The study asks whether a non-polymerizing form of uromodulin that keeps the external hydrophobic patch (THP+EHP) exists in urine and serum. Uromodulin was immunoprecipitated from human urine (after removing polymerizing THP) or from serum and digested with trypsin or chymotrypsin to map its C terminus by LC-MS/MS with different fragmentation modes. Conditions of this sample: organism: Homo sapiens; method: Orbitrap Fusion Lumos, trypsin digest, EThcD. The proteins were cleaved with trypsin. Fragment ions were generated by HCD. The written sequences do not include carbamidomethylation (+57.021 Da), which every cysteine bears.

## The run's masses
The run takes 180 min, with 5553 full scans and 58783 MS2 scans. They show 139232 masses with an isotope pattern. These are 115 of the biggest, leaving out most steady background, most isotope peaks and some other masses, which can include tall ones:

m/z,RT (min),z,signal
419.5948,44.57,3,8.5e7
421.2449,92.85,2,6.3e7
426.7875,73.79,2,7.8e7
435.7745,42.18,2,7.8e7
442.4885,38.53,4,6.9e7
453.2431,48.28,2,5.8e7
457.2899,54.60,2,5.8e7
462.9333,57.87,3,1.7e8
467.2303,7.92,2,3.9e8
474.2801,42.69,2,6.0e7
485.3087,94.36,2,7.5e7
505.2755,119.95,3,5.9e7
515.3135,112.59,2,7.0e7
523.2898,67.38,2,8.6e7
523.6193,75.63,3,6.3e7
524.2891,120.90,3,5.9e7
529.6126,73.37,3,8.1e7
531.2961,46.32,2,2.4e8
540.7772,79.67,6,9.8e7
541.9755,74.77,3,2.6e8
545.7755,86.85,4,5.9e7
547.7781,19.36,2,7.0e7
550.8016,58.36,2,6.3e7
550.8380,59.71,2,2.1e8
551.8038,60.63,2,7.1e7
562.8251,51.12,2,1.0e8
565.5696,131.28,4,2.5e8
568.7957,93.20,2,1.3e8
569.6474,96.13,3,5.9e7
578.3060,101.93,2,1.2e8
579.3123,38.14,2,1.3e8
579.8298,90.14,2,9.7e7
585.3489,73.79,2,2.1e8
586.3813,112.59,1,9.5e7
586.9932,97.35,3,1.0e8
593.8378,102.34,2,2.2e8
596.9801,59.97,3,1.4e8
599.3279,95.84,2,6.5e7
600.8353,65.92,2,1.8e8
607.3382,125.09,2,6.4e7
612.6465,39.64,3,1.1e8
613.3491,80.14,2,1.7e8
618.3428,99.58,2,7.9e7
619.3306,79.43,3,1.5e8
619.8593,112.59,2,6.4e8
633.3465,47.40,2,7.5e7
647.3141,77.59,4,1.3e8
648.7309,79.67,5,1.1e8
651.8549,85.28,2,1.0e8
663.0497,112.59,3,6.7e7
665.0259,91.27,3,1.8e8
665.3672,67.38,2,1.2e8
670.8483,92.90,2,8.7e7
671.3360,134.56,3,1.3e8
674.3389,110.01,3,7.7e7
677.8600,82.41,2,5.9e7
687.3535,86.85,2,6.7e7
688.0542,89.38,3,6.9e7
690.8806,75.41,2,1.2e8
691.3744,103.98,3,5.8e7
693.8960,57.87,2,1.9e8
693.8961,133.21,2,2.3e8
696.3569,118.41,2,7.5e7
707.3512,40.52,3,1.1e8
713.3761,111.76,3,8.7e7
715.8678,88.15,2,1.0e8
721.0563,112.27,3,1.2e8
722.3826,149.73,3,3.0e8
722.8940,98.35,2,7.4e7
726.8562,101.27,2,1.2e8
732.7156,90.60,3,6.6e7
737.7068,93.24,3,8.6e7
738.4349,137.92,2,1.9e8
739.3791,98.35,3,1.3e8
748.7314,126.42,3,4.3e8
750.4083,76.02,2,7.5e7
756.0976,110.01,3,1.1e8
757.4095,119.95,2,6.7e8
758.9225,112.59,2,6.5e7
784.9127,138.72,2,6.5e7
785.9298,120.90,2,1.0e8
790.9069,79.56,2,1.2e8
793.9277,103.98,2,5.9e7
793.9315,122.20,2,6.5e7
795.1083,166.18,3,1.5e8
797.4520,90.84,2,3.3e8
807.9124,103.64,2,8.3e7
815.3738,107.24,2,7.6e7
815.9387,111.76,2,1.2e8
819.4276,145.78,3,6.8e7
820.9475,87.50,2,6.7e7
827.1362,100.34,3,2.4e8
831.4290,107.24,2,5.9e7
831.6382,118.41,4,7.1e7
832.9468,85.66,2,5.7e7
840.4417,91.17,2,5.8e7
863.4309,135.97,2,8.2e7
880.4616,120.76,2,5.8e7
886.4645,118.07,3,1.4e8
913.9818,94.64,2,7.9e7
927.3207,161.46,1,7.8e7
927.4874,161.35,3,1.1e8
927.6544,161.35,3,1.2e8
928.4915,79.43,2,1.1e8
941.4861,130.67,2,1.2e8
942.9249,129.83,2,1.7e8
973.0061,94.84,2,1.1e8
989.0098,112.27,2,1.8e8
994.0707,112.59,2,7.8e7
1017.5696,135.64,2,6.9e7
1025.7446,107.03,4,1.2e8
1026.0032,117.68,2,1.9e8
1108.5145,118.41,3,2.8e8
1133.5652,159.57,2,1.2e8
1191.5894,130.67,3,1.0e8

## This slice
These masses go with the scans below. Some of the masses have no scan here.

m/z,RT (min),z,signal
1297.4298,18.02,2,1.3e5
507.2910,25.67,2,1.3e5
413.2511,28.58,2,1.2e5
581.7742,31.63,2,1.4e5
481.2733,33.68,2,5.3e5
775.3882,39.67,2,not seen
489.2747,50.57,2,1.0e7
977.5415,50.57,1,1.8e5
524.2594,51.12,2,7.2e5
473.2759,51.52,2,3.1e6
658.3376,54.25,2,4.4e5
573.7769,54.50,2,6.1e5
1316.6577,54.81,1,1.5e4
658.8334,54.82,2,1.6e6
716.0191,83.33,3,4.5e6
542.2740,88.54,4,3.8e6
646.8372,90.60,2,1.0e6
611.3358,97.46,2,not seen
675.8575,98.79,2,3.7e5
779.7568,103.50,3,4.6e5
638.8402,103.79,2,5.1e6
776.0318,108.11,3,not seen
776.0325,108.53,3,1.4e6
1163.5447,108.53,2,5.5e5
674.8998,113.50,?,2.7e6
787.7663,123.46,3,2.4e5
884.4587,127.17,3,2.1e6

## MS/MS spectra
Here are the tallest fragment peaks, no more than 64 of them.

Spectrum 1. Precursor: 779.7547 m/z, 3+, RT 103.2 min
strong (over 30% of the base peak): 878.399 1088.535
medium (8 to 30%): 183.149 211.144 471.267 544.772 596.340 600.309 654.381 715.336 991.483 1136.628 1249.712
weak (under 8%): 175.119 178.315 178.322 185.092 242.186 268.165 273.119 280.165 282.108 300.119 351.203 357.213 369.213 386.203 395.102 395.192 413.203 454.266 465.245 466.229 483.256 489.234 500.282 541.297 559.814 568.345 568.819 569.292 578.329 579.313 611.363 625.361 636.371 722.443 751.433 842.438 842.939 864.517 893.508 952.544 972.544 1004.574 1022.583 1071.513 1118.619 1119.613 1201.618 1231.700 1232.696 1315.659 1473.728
Possible identities:
1. LKDPSIPIGTNLPLYDEPAQR: 50%
2. LKDPSIPLGTNLPLYDEPAQR: 50%
I/L variants: identical fragment masses.
Peak annotations (first sequence): 175.119 = y(1), 183.149 = internal-IP-CO, 185.092 = internal-PS, 211.144 = internal-IP, 242.186 = b(2), 268.165 = internal-PIG, 273.119 = internal-GTN, 282.108 = internal-DPS-H2O, 300.119 = internal-DPS, 357.213 = b(3), 369.213 = internal-PIGT, 386.203 = internal-IGTN, 413.203 = internal-DPSI, 454.266 = b(4), 471.267 = y(4), 483.256 = internal-PIGTN, 489.234 = internal-PLYD, 541.297 = b(5), 544.772 = y(9)²⁺, 559.814 = b(11)-H2O²⁺, 568.819 = b(11)²⁺, 596.340 = internal-PIGTNL, 600.309 = y(5), 625.361 = b(12)²⁺, 636.371 = b(6)-H2O, 654.381 = b(6), 715.336 = y(6), 751.433 = b(7), 842.438 = y(15)²⁺, 842.939 = y(15)²⁺ iso1, 864.517 = b(8), 878.399 = y(7), 991.483 = y(8), 1004.574 = b(10)-H2O, 1022.583 = b(10), 1071.513 = y(9)-NH3, 1088.535 = y(9), 1118.619 = b(11)-H2O, 1136.628 = b(11), 1201.618 = y(10), 1231.700 = b(12)-H2O, 1232.696 = b(12)-NH3, 1249.712 = b(12), 1315.659 = y(11), 1473.728 = y(13)

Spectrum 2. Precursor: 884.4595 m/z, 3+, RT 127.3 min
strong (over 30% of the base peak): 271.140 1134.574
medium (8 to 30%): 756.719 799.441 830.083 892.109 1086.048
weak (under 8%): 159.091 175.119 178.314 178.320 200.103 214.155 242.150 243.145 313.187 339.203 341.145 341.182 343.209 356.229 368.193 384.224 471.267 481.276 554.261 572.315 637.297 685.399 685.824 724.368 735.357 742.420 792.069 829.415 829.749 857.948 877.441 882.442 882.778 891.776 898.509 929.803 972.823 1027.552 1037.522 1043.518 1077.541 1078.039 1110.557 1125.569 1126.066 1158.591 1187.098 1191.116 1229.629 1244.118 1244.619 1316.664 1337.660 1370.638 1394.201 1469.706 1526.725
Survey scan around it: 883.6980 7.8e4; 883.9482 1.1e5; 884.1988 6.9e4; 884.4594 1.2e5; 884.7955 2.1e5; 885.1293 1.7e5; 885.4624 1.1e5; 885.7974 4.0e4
Possible identities:
1. AAQLPPPFDRELSAMEVGGITQPAR: 99%
Peak annotations: 175.119 = y(1), 200.103 = internal-AQ, 214.155 = internal-QL-CO, 242.150 = internal-QL, 243.145 = a(3), 271.140 = b(3), 313.187 = internal-AQL, 339.203 = internal-QLP, 343.209 = y(3), 356.229 = a(4), 384.224 = b(4), 471.267 = y(4), 481.276 = b(5), 554.261 = internal-PPPFD, 572.315 = y(5), 685.399 = y(6), 742.420 = y(7), 799.441 = y(8), 857.948 = y(16)²⁺, 898.509 = y(9), 1027.552 = y(10), 1037.522 = y(19)²⁺, 1077.541 = y(20)-NH3²⁺, 1078.039 = y(20)-NH3²⁺ iso1, 1086.048 = y(20)²⁺, 1125.569 = y(21)-H2O²⁺, 1126.066 = y(21)-NH3²⁺, 1134.574 = y(21)²⁺, 1158.591 = y(11), 1191.116 = y(22)²⁺, 1229.629 = y(12), 1316.664 = y(13)

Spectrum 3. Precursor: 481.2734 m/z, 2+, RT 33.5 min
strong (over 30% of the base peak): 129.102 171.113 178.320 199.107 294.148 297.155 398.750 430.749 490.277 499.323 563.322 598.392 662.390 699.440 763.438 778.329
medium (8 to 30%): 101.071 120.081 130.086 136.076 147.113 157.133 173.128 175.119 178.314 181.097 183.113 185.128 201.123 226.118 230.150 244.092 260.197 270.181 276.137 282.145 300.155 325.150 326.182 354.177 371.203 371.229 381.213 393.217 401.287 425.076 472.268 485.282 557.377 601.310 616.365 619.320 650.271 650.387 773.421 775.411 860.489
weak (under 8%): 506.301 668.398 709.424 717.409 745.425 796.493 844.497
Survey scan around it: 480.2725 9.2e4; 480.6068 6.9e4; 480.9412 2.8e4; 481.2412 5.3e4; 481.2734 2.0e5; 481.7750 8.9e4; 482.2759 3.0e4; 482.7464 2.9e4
Possible identities:
1. TPTVGLVM[Oxidation]K: 99%
Peak annotations: 129.102 = y(1)-H2O, 130.086 = y(1)-NH3, 147.113 = y(1), 171.113 = a(2), 173.128 = internal-TV-CO, 181.097 = b(2)-H2O, 183.113 = internal-TV-H2O, 199.107 = b(2), 201.123 = internal-TV, 230.150 = y(2)-CH4SO, 270.181 = internal-VGL, 276.137 = y(2)-H2O, 282.145 = b(3)-H2O, 294.148 = y(2), 300.155 = b(3), 371.229 = internal-TVGL, 381.213 = b(4)-H2O, 393.217 = y(3), 398.750 = y(8)-CH4SO²⁺, 430.749 = y(8)²⁺, 472.268 = precursor-H2O²⁺, 499.323 = y(5)-CH4SO, 506.301 = y(4), 563.322 = y(5), 598.392 = y(6)-CH4SO, 650.387 = b(7)-H2O, 662.390 = y(6), 668.398 = b(7), 699.440 = y(7)-CH4SO, 745.425 = y(7)-H2O, 763.438 = y(7), 796.493 = y(8)-CH4SO, 860.489 = y(8)

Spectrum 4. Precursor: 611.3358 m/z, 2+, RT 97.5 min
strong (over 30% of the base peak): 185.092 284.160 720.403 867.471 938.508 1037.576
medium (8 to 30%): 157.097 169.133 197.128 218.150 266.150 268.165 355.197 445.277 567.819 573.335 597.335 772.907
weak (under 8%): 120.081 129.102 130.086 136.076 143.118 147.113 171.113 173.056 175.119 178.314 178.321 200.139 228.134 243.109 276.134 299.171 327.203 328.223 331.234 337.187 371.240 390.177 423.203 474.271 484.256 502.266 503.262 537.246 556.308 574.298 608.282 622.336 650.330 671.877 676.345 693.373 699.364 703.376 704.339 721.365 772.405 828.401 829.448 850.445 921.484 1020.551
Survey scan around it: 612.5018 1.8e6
Possible identities:
1. SPVAFFQNLAK: 99%
Peak annotations: 120.081 = imm(F), 129.102 = y(1)-H2O, 130.086 = y(1)-NH3, 143.118 = internal-VA-CO, 147.113 = y(1), 157.097 = a(2), 169.133 = internal-PV-CO, 171.113 = internal-VA, 185.092 = b(2), 197.128 = internal-PV, 200.139 = y(2)-H2O, 218.150 = y(2), 228.134 = internal-NL, 243.109 = internal-QN, 266.150 = b(3)-H2O, 268.165 = internal-PVA, 276.134 = internal-FQ, 284.160 = b(3), 299.171 = internal-NLA, 327.203 = a(4), 331.234 = y(3), 337.187 = b(4)-H2O, 355.197 = b(4), 390.177 = internal-FQN, 423.203 = internal-FFQ, 445.277 = y(4), 474.271 = a(5), 484.256 = b(5)-H2O, 502.266 = b(5), 503.262 = internal-FQNL, 537.246 = internal-FFQN, 556.308 = y(5)-NH3, 567.819 = y(10)²⁺, 573.335 = y(5), 703.376 = y(6)-NH3, 720.403 = y(6), 850.445 = y(7)-NH3, 867.471 = y(7), 921.484 = y(8)-NH3, 938.508 = y(8), 1020.551 = y(9)-NH3, 1037.576 = y(9)

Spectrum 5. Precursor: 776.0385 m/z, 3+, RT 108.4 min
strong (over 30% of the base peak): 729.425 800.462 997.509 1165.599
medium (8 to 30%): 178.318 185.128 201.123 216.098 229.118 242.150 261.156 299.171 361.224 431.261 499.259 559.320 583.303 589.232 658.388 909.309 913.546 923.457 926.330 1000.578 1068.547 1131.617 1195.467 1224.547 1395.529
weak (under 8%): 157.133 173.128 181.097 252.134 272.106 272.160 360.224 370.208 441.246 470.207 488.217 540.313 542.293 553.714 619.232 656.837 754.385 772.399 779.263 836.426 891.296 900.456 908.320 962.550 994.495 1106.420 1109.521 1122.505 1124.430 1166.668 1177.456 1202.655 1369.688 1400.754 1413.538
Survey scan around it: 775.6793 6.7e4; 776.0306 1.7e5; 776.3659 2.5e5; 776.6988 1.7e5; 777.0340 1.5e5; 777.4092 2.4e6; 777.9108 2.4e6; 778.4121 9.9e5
Possible identities:
1. SQSSNDCFPTAMSIAAVQAVNK: 90%
Peak annotations: 157.133 = internal-IA-CO, 173.128 = internal-SI-CO, 185.128 = internal-IA, 201.123 = internal-SI, 216.098 = b(2), 242.150 = internal-AAV, 261.156 = y(2), 272.160 = internal-SIA, 299.171 = internal-AVQ, 360.224 = y(3), 370.208 = internal-AAVQ, 431.261 = y(4), 488.217 = internal-PTAMS, 542.293 = y(5)-NH3, 559.320 = y(5), 619.232 = b(6), 658.388 = y(6), 729.425 = y(7), 779.263 = b(7), 800.462 = y(8), 908.320 = b(8)-H2O, 909.309 = b(8)-NH3, 913.546 = y(9), 926.330 = b(8), 1000.578 = y(10), 1106.420 = b(10)-H2O, 1124.430 = b(10), 1131.617 = y(11), 1177.456 = b(11)-H2O, 1195.467 = b(11), 1202.655 = y(12), 1395.529 = b(13)-H2O, 1400.754 = y(14), 1413.538 = b(13)

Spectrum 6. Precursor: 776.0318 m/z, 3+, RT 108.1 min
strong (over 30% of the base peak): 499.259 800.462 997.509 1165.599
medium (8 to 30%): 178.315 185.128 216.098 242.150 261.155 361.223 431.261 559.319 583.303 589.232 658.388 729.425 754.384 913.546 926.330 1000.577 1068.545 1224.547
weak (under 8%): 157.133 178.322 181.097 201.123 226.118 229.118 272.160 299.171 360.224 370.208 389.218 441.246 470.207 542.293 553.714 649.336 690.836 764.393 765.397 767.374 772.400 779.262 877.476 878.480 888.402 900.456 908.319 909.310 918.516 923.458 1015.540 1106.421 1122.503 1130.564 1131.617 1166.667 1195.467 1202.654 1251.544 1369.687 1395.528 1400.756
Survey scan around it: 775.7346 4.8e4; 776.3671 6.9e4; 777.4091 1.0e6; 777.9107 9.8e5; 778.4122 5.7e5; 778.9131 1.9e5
The same precursor as scan 5 and at about the same time. Shared peaks include that scan's y(6), y(7), y(8), y(9), y(10), y(11), y(12) and y(14).
Possible identities:
1. SQSSNDCFPTAMSIAAVQAVNK: 99%
Peak annotations: 216.098 = b(2), 242.150 = internal-AAV, 261.155 = y(2), 272.160 = internal-SIA, 299.171 = internal-AVQ, 360.224 = y(3), 370.208 = internal-AAVQ, 431.261 = y(4), 542.293 = y(5)-NH3, 559.319 = y(5), 658.388 = y(6), 729.425 = y(7), 779.262 = b(7), 800.462 = y(8), 908.319 = b(8)-H2O, 909.310 = b(8)-NH3, 913.546 = y(9), 926.330 = b(8), 1000.577 = y(10), 1106.421 = b(10)-H2O, 1131.617 = y(11), 1195.467 = b(11), 1202.654 = y(12), 1395.528 = b(13)-H2O, 1400.756 = y(14)

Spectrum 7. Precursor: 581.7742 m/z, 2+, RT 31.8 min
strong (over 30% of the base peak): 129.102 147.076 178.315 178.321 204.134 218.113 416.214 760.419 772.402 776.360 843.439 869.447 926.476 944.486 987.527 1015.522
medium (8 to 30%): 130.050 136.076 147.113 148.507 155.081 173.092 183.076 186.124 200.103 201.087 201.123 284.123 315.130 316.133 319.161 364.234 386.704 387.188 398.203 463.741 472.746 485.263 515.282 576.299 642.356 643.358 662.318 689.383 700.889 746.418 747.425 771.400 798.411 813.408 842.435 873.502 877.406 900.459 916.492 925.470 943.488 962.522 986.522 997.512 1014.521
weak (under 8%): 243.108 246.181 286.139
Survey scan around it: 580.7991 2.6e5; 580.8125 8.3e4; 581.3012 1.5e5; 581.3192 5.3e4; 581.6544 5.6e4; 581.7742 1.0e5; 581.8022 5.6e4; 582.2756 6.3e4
Possible identities:
1. GDLTNM[Oxidation]VPDGK: 99%
Peak annotations: 129.102 = y(1)-H2O, 147.113 = y(1), 186.124 = y(2)-H2O, 204.134 = y(2), 286.139 = b(3), 319.161 = y(3), 387.188 = b(4), 398.203 = y(4)-H2O, 416.214 = y(4), 515.282 = y(5), 662.318 = y(6), 776.360 = y(7), 813.408 = y(8)-CH4SO, 877.406 = y(8)
Likely also present: RVEASVEATAQ [z=2] - 147.076 = y(1), 218.113 = y(2), 642.356 = b(6), 771.400 = b(7), 842.435 = b(8), 943.488 = b(9), 1014.521 = b(10)

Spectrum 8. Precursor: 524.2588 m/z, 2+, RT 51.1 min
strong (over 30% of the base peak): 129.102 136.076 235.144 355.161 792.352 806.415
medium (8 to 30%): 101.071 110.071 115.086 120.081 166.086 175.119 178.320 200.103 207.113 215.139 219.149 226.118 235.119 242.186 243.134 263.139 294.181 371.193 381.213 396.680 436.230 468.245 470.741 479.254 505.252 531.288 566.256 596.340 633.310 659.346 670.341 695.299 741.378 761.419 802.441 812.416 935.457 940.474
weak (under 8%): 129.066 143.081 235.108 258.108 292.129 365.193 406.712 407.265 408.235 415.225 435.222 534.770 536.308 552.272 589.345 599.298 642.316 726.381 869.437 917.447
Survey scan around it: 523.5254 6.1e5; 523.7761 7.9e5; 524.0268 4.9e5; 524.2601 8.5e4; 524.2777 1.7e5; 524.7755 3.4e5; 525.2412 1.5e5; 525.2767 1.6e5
Possible identities:
1. AALPEEFDR: 90%
Peak annotations: 115.086 = a(2), 120.081 = imm(F), 143.081 = b(2), 175.119 = y(1), 396.680 = y(6)²⁺, 566.256 = y(4), 695.299 = y(5), 792.352 = y(6)
Likely also present: LEFQNIER [z=2] - 243.134 = b(2), 531.288 = y(4), 659.346 = y(5), 806.415 = y(6), 935.457 = y(7)

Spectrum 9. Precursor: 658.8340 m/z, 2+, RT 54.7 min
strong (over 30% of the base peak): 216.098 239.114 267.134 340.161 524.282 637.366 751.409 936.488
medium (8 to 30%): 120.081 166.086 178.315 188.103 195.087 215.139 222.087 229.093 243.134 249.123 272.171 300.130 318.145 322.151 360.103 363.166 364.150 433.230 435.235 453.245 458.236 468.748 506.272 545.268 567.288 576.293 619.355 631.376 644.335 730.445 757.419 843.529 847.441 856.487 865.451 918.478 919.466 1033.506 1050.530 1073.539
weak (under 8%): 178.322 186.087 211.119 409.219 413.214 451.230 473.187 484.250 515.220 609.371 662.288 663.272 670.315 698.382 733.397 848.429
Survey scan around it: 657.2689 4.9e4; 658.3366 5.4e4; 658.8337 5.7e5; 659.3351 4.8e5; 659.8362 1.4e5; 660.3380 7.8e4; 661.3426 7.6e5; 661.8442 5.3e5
Possible identities:
1. LEGCVLVSGEPR via the M+1 peak: 90%
Peak annotations: 215.139 = a(2), 243.134 = b(2), 272.171 = y(2), 458.236 = y(4), 545.268 = y(5), 644.335 = y(6), 757.419 = y(7), 856.487 = y(8), 1073.539 = y(10)

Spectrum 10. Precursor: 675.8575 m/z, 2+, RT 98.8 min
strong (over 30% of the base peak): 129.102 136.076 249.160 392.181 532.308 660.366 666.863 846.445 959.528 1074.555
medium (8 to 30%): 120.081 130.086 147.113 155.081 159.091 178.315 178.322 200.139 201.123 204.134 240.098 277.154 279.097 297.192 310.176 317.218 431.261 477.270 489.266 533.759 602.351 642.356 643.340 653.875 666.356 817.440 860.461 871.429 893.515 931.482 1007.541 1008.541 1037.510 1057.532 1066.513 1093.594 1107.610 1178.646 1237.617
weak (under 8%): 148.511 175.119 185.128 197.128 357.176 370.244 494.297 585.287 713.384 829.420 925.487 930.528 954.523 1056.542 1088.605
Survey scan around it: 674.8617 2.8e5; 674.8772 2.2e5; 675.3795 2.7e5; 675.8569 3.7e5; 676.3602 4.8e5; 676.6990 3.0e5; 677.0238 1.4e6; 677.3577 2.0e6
Possible identities:
1. LYDLWQTNLGK: 99%
Peak annotations: 129.102 = y(1)-H2O, 130.086 = y(1)-NH3, 136.076 = imm(Y), 147.113 = y(1), 159.091 = imm(W), 204.134 = y(2), 249.160 = a(2), 277.154 = b(2), 279.097 = internal-YD, 317.218 = y(3), 392.181 = b(3), 431.261 = y(4), 532.308 = y(5), 642.356 = y(6)-H2O, 643.340 = y(6)-NH3, 660.366 = y(6), 829.420 = y(7)-NH3, 846.445 = y(7), 959.528 = y(8), 1056.542 = y(9)-H2O, 1057.532 = y(9)-NH3, 1074.555 = y(9), 1237.617 = y(10)

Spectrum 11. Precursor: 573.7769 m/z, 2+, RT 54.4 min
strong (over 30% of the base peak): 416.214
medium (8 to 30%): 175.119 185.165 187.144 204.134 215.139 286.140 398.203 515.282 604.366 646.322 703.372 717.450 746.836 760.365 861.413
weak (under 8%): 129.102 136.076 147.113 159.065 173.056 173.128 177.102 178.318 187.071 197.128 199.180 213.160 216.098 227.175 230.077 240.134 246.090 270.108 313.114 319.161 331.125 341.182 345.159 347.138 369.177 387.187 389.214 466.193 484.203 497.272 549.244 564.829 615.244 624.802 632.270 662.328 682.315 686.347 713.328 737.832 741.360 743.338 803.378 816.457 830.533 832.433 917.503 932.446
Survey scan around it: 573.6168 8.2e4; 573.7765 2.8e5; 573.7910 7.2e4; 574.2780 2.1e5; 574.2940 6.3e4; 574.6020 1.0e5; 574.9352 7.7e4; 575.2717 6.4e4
Relative to scan 7, this peptide measures about 15.99 Da lighter. The peaks in common include scan 7's b(3), b(4), y(1), y(2), y(3), y(4) and y(5). Moved by the same mass: scan 7's y(6) to 646.322, y(7) to 760.365, y(8) to 861.413.
Possible identities:
1. GDLTNMVPDGK: 99%
Peak annotations: 129.102 = y(1)-H2O, 147.113 = y(1), 173.056 = b(2), 187.144 = internal-LT-CO, 197.128 = internal-VP, 204.134 = y(2), 215.139 = internal-LT, 216.098 = internal-TN, 246.090 = internal-NM, 270.108 = internal-PDG, 286.140 = b(3), 319.161 = y(3), 345.159 = internal-NMV, 347.138 = internal-TNM, 369.177 = b(4)-H2O, 387.187 = b(4), 398.203 = y(4)-H2O, 416.214 = y(4), 484.203 = b(5)-NH3, 497.272 = y(5)-H2O, 515.282 = y(5), 615.244 = b(6)-NH3, 632.270 = b(6), 646.322 = y(6), 713.328 = b(7)-H2O, 743.338 = y(7)-NH3, 760.365 = y(7), 861.413 = y(8)

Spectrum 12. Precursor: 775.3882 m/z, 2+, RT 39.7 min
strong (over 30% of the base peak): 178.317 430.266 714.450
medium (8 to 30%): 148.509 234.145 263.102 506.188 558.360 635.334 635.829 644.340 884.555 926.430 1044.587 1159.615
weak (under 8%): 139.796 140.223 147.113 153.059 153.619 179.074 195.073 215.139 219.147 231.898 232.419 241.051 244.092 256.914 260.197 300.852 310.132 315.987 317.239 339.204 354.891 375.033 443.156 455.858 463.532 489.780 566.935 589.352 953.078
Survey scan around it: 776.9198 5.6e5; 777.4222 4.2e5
Possible identities:
1. FDQDCGIGVKPVSK: 98%
Peak annotations: 147.113 = y(1), 234.145 = y(2), 244.092 = internal-DQ, 263.102 = b(2), 430.266 = y(4), 506.188 = b(4), 558.360 = y(5), 635.334 = y(12)-H2O²⁺, 635.829 = y(12)-NH3²⁺, 644.340 = y(12)²⁺, 714.450 = y(7), 884.555 = y(9), 1044.587 = y(10), 1159.615 = y(11)

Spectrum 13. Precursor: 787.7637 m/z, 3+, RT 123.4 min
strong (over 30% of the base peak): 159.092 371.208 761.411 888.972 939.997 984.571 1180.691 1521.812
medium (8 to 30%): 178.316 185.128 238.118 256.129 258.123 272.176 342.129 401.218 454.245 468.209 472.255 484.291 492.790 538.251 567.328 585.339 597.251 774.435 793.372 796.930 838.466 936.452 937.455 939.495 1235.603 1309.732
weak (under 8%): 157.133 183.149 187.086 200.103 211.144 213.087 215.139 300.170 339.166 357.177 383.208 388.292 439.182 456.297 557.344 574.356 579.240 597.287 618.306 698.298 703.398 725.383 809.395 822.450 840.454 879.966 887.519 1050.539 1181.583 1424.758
Possible identities:
1. LAWLTPSAPDEPVPLAEADKLK: 99%
Peak annotations: 157.133 = a(2), 159.092 = imm(W), 183.149 = internal-PL-CO, 185.128 = b(2), 211.144 = internal-PL, 213.087 = internal-PD, 215.139 = internal-LT, 238.118 = internal-PSA-H2O, 256.129 = internal-PSA, 258.123 = internal-AW, 272.176 = internal-WL-CO, 300.170 = internal-WL, 342.129 = internal-PDE, 357.177 = internal-TPSA, 371.208 = b(3), 383.208 = internal-WLT-H2O, 388.292 = y(3), 401.218 = internal-WLT, 439.182 = internal-PDEP, 456.297 = a(4), 468.209 = internal-PSAPD, 472.255 = internal-AWLT, 484.291 = b(4), 492.790 = y(9)²⁺, 538.251 = internal-PDEPV, 557.344 = a(5), 567.328 = b(5)-H2O, 574.356 = y(5), 585.339 = b(5), 597.251 = internal-PSAPDE, 597.287 = internal-PLAEAD, 703.398 = y(6), 761.411 = y(14)²⁺, 774.435 = y(7), 796.930 = y(15)²⁺, 822.450 = b(8)-H2O, 840.454 = b(8), 879.966 = y(17)-H2O²⁺, 887.519 = y(8), 888.972 = y(17)²⁺, 939.495 = y(18)²⁺, 939.997 = y(18)²⁺ iso1, 984.571 = y(9), 1180.691 = y(11), 1181.583 = b(11), 1309.732 = y(12), 1424.758 = y(13), 1521.812 = y(14)

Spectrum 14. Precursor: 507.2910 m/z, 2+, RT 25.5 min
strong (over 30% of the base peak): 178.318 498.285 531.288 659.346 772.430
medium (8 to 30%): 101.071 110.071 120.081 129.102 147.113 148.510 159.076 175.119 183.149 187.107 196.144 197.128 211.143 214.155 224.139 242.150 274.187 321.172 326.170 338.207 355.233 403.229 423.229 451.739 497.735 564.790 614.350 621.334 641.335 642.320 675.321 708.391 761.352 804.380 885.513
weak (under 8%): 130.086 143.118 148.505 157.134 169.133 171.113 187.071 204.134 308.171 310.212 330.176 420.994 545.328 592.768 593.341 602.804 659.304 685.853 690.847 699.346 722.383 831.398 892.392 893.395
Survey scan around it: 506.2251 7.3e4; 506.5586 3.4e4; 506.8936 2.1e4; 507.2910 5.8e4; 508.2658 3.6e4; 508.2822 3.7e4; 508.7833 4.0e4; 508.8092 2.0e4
Possible identities:
1. QLIQQEVR: 99%
Peak annotations: 101.071 = a(1), 175.119 = y(1), 214.155 = a(2), 224.139 = b(2)-H2O, 242.150 = b(2), 274.187 = y(2), 321.172 = y(5)-H2O²⁺, 330.176 = y(5)²⁺, 338.207 = b(3)-NH3, 355.233 = b(3), 403.229 = y(3), 498.285 = precursor-H2O²⁺, 531.288 = y(4), 593.341 = b(5)-H2O, 641.335 = y(5)-H2O, 642.320 = y(5)-NH3, 659.346 = y(5), 722.383 = b(6)-H2O, 772.430 = y(6), 885.513 = y(7)
Likely also present: IGHYEVLGK [z=2] - 147.113 = y(1), 171.113 = b(2), 204.134 = y(2), 308.171 = b(3), 545.328 = y(5), 699.346 = b(6), 708.391 = y(6)

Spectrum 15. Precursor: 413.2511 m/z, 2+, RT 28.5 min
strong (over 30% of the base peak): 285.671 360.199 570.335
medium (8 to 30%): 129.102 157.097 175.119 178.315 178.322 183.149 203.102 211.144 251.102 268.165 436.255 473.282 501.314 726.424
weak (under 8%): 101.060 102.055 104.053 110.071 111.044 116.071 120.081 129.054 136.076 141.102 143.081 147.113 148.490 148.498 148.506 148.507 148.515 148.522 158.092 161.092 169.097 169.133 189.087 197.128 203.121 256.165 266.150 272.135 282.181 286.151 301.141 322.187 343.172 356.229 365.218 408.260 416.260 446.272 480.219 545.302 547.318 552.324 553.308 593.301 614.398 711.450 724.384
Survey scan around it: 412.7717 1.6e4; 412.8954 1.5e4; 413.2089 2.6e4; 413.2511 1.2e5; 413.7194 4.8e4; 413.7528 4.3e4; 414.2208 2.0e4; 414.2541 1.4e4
Possible identities:
1. VGVPIANR: 99%
Peak annotations: 129.102 = a(2), 157.097 = b(2), 158.092 = y(1)-NH3, 169.133 = internal-VP-CO, 175.119 = y(1), 183.149 = internal-PI-CO, 197.128 = internal-VP, 211.144 = internal-PI, 256.165 = b(3), 272.135 = y(2)-NH3, 282.181 = internal-PIA, 285.671 = y(5)²⁺, 343.172 = y(3)-NH3, 360.199 = y(3), 473.282 = y(4), 553.308 = y(5)-NH3, 570.335 = y(5), 726.424 = y(7)

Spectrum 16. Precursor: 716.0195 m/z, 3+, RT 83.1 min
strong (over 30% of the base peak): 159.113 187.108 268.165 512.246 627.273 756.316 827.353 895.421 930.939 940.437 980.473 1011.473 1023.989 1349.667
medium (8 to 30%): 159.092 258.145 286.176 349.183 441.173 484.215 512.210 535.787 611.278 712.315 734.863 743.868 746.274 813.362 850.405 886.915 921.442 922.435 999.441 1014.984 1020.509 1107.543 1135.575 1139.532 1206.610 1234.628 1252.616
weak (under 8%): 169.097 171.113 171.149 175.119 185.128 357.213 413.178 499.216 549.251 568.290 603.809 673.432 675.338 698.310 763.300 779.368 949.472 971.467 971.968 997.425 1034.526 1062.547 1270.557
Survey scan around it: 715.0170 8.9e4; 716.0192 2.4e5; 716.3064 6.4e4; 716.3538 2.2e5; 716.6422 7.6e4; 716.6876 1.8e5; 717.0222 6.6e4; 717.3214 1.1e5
Possible identities:
1. VSVASTDHPLQALAEDYSSR: 99%
Peak annotations: 159.113 = a(2), 169.097 = b(2)-H2O, 171.113 = internal-VA, 175.119 = y(1), 185.128 = internal-AL, 187.108 = b(2), 258.145 = internal-SVA, 268.165 = b(3)-H2O, 286.176 = b(3), 349.183 = y(3), 357.213 = b(4), 441.173 = internal-STDH, 512.246 = y(4), 568.290 = b(11)²⁺, 603.809 = b(12)²⁺, 627.273 = y(5), 675.338 = y(12)²⁺, 734.863 = y(13)-H2O²⁺, 743.868 = y(13)²⁺, 756.316 = y(6), 779.368 = b(8)-H2O, 827.353 = y(7), 886.915 = y(16)-NH3²⁺, 895.421 = y(16)²⁺, 930.939 = y(17)²⁺, 940.437 = y(8), 971.467 = y(18)-H2O²⁺, 971.968 = y(18)-NH3²⁺, 980.473 = y(18)²⁺, 1011.473 = y(9), 1014.984 = y(19)-H2O²⁺, 1023.989 = y(19)²⁺, 1135.575 = b(11), 1139.532 = y(10), 1206.610 = b(12), 1252.616 = y(11), 1349.667 = y(12)

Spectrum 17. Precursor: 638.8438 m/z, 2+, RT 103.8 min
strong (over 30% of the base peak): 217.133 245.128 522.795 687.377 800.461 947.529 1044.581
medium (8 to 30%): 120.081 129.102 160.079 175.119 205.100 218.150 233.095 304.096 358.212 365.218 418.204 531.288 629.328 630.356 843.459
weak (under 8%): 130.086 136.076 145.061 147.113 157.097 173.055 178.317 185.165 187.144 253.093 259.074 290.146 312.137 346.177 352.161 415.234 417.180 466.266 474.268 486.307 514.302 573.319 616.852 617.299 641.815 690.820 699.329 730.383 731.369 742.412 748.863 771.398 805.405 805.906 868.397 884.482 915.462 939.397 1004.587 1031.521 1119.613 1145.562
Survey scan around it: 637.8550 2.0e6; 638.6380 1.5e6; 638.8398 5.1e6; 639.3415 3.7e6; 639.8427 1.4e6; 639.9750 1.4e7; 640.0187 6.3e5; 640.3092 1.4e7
Possible identities:
1. MTPFLGVLQDR: 90%
Peak annotations: 120.081 = imm(F), 129.102 = internal-GV-CO, 157.097 = internal-GV, 175.119 = y(1), 205.100 = a(2), 217.133 = internal-PF-CO, 233.095 = b(2), 245.128 = internal-PF, 290.146 = y(2), 312.137 = b(3)-H2O, 346.177 = internal-TPF, 358.212 = internal-PFL, 415.234 = internal-PFLG, 418.204 = y(3), 474.268 = y(8)²⁺, 514.302 = internal-PFLGV, 522.795 = y(9)²⁺, 531.288 = y(4), 573.319 = y(10)²⁺, 630.356 = y(5), 687.377 = y(6), 800.461 = y(7), 947.529 = y(8), 1044.581 = y(9)

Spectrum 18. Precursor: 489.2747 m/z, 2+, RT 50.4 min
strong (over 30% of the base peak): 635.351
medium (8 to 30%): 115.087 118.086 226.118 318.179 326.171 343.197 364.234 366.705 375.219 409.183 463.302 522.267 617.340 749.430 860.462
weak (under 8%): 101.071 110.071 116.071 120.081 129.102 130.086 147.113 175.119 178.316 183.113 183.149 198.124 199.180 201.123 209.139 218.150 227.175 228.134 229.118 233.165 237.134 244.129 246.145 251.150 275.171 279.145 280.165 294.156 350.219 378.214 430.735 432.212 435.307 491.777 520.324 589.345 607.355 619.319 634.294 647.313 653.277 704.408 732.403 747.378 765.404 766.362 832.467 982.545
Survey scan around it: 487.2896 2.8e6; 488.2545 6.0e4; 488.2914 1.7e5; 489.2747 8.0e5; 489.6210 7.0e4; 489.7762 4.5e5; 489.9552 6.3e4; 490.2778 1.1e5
Possible identities:
1. ILHVGDPQV: 99%
Peak annotations: 101.071 = imm(Q), 110.071 = imm(H), 118.086 = y(1), 198.124 = internal-PQ-CO, 199.180 = a(2), 209.139 = internal-HV-CO, 226.118 = internal-PQ, 227.175 = b(2), 228.134 = y(2)-H2O, 229.118 = y(2)-NH3, 237.134 = internal-HV, 246.145 = y(2), 251.150 = internal-LH, 294.156 = internal-HVG, 318.179 = b(6)²⁺, 326.171 = y(3)-NH3, 343.197 = y(3), 350.219 = internal-LHV, 364.234 = b(3), 366.705 = b(7)²⁺, 409.183 = internal-HVGD, 430.735 = b(8)²⁺, 435.307 = a(4), 463.302 = b(4), 520.324 = b(5), 607.355 = a(6), 617.340 = b(6)-H2O, 635.351 = b(6), 704.408 = a(7), 732.403 = b(7), 832.467 = a(8), 860.462 = b(8)

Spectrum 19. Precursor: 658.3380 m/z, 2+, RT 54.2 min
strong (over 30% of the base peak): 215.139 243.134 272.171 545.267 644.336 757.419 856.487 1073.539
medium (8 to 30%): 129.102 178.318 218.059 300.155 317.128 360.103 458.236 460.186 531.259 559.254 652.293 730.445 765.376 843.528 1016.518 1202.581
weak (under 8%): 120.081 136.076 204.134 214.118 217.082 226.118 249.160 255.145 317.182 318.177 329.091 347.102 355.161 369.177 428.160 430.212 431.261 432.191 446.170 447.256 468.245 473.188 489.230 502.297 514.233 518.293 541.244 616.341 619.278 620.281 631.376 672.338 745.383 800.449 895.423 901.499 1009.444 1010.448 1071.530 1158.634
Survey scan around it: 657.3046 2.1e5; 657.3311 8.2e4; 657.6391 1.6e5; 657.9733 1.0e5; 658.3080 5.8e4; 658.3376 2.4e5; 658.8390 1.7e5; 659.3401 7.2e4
Possible identities:
1. LEGCVLVSGEPR: 99%
Peak annotations: 215.139 = a(2), 218.059 = internal-GC, 243.134 = b(2), 255.145 = y(2)-NH3, 272.171 = y(2), 300.155 = b(3), 317.128 = internal-GCV, 329.091 = internal-EGC-H2O, 347.102 = internal-EGC, 430.212 = internal-GCVL, 432.191 = a(4), 446.170 = internal-EGCV, 458.236 = y(4), 460.186 = b(4), 531.259 = a(5), 541.244 = b(5)-H2O, 545.267 = y(5), 559.254 = b(5), 644.336 = y(6), 672.338 = b(6), 757.419 = y(7), 856.487 = y(8), 1016.518 = y(9), 1073.539 = y(10), 1202.581 = y(11)
Likely also present: KGSTDYIEDSEENALNGK [z=3] - 204.134 = y(2), 318.177 = y(3), 431.261 = y(4), 489.230 = b(5), 502.297 = y(5), 616.341 = y(6), 652.293 = b(6), 745.383 = y(7), 765.376 = b(7), 1009.444 = b(9)

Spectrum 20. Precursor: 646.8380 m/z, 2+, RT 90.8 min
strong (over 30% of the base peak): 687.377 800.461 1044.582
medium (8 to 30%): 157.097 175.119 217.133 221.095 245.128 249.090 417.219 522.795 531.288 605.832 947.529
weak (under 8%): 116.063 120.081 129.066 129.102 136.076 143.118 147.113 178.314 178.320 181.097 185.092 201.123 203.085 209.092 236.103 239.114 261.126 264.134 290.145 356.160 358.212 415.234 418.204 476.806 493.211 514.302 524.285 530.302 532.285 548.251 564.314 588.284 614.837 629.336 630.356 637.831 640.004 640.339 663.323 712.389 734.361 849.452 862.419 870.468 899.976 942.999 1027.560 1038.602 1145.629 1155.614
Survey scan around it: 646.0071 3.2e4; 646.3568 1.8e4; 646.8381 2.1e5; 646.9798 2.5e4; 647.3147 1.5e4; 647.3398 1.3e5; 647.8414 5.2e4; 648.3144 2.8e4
Compared with scan 17, this peptide measures about 15.99 Da heavier. Recurring here: scan 17's y(3), y(4), y(5), y(6), y(7), y(8), y(9) and y(9)²⁺. Moved by the same mass: that scan's b(2) to 249.090.
Possible identities:
1. M[Oxidation]TPFLGVLQDR: 99%
Peak annotations: 120.081 = imm(F), 129.102 = internal-GV-CO, 157.097 = internal-GV, 175.119 = y(1), 185.092 = b(2)-CH4SO, 217.133 = internal-PF-CO, 221.095 = a(2), 245.128 = internal-PF, 249.090 = b(2), 290.145 = y(2), 358.212 = internal-PFL, 415.234 = internal-PFLG, 418.204 = y(3), 493.211 = b(4), 514.302 = internal-PFLGV, 522.795 = y(9)²⁺, 531.288 = y(4), 564.314 = y(10)-H2O²⁺, 588.284 = b(5)-H2O, 614.837 = precursor-CH4SO²⁺, 630.356 = y(5), 637.831 = precursor-H2O²⁺, 663.323 = b(6), 687.377 = y(6), 800.461 = y(7), 947.529 = y(8), 1027.560 = y(9)-NH3, 1044.582 = y(9), 1145.629 = y(10)

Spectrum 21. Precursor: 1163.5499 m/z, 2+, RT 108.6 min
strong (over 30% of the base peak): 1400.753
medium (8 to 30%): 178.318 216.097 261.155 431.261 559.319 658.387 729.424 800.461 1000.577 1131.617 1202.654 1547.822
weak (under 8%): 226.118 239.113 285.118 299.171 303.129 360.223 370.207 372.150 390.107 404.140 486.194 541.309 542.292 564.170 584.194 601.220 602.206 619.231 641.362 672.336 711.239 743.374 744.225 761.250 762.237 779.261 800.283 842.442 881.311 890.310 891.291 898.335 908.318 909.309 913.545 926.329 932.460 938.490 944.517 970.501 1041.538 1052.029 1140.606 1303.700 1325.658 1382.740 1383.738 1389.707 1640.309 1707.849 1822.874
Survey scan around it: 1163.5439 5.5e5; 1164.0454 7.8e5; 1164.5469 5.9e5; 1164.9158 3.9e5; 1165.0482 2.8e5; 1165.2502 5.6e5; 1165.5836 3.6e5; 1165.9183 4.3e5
The same neutral mass as scan 5, at another charge and at about the same time. Shared peaks include scan 5's y(6), y(7), y(8), y(9), y(10), y(11), y(12) and y(14).
Possible identities:
1. SQSSNDCFPTAMSIAAVQAVNK: 99%
Peak annotations: 216.097 = b(2), 261.155 = y(2), 285.118 = b(3)-H2O, 299.171 = internal-AVQ, 303.129 = b(3), 360.223 = y(3), 370.207 = internal-AAVQ, 372.150 = b(4)-H2O, 390.107 = internal-NDC, 404.140 = internal-SSND, 431.261 = y(4), 486.194 = b(5)-H2O, 542.292 = y(5)-NH3, 559.319 = y(5), 601.220 = b(6)-H2O, 602.206 = b(6)-NH3, 619.231 = b(6), 641.362 = y(6)-NH3, 658.387 = y(6), 729.424 = y(7), 761.250 = b(7)-H2O, 762.237 = b(7)-NH3, 779.261 = b(7), 800.461 = y(8), 898.335 = a(8), 908.318 = b(8)-H2O, 909.309 = b(8)-NH3, 913.545 = y(9), 926.329 = b(8), 1000.577 = y(10), 1131.617 = y(11), 1202.654 = y(12), 1303.700 = y(13), 1382.740 = y(14)-H2O, 1383.738 = y(14)-NH3, 1400.753 = y(14), 1547.822 = y(15), 1707.849 = y(16), 1822.874 = y(17)

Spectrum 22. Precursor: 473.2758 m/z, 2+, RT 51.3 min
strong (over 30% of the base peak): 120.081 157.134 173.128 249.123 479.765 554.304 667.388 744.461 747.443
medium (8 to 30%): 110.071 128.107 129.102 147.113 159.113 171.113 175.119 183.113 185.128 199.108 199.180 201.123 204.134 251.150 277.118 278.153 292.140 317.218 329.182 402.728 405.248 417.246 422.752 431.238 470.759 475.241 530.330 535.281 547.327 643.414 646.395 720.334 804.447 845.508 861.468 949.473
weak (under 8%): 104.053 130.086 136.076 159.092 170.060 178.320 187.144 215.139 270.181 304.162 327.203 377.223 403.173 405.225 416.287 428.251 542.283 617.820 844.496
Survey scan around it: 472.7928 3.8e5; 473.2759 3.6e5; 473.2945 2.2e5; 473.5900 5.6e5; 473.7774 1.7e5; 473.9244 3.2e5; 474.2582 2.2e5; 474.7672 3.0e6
Compared with scan 3, this peptide measures about 16.00 Da lighter. The peaks in common include that scan's b(2) and y(1). Moved by the same mass: scan 3's y(2) to 278.153, y(3) to 377.223, y(5) to 547.327, y(6) to 646.395, y(7) to 747.443.
Possible identities:
1. TPTVGLVMK: 99%
Peak annotations: 104.053 = imm(M), 129.102 = y(1)-H2O, 130.086 = y(1)-NH3, 147.113 = y(1), 171.113 = a(2), 199.108 = b(2), 278.153 = y(2), 377.223 = y(3), 422.752 = y(8)²⁺, 547.327 = y(5), 646.395 = y(6), 747.443 = y(7), 844.496 = y(8)
Likely also present: AIFEPGHLHIER [z=3] - 175.119 = y(1), 185.128 = b(2), 304.162 = y(2), 417.246 = y(3), 554.304 = y(4), 667.388 = y(5), 804.447 = y(6), 861.468 = y(7)

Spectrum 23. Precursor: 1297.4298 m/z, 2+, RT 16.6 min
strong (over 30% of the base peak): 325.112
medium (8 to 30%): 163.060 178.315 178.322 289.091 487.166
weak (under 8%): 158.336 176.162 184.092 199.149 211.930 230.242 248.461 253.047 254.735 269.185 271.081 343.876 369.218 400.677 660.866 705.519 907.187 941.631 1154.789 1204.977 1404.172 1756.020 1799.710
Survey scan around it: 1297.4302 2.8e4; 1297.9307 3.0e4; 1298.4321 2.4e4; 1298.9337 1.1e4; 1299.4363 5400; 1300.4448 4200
Possible identities: unidentified

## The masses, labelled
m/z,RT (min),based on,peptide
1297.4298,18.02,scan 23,not assigned
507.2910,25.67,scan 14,QLIQQEVR
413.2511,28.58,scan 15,VGVPIANR
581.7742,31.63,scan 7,GDLTNM[Oxidation]VPDGK
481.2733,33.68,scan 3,TPTVGLVM[Oxidation]K
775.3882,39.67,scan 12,FDQDCGIGVKPVSK
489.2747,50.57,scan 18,ILHVGDPQV
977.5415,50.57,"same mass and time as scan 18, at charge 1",ILHVGDPQV
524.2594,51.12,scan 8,AALPEEFDR
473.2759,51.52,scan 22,TPTVGLVMK
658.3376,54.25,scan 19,LEGCVLVSGEPR
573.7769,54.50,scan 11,GDLTNMVPDGK
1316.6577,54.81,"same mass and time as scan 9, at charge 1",LEGCVLVSGEPR via the M+1 peak
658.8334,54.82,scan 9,LEGCVLVSGEPR via the M+1 peak
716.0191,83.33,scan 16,VSVASTDHPLQALAEDYSSR
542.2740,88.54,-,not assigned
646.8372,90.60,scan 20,M[Oxidation]TPFLGVLQDR
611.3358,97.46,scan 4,SPVAFFQNLAK
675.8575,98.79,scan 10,LYDLWQTNLGK
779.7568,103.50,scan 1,LKDPSIPIGTNLPLYDEPAQR (I or L uncertain)
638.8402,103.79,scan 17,MTPFLGVLQDR
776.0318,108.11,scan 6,SQSSNDCFPTAMSIAAVQAVNK
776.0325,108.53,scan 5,SQSSNDCFPTAMSIAAVQAVNK
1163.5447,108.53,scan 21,SQSSNDCFPTAMSIAAVQAVNK
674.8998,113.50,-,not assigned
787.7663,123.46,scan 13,LAWLTPSAPDEPVPLAEADKLK
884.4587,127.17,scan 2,AAQLPPPFDRELSAMEVGGITQPAR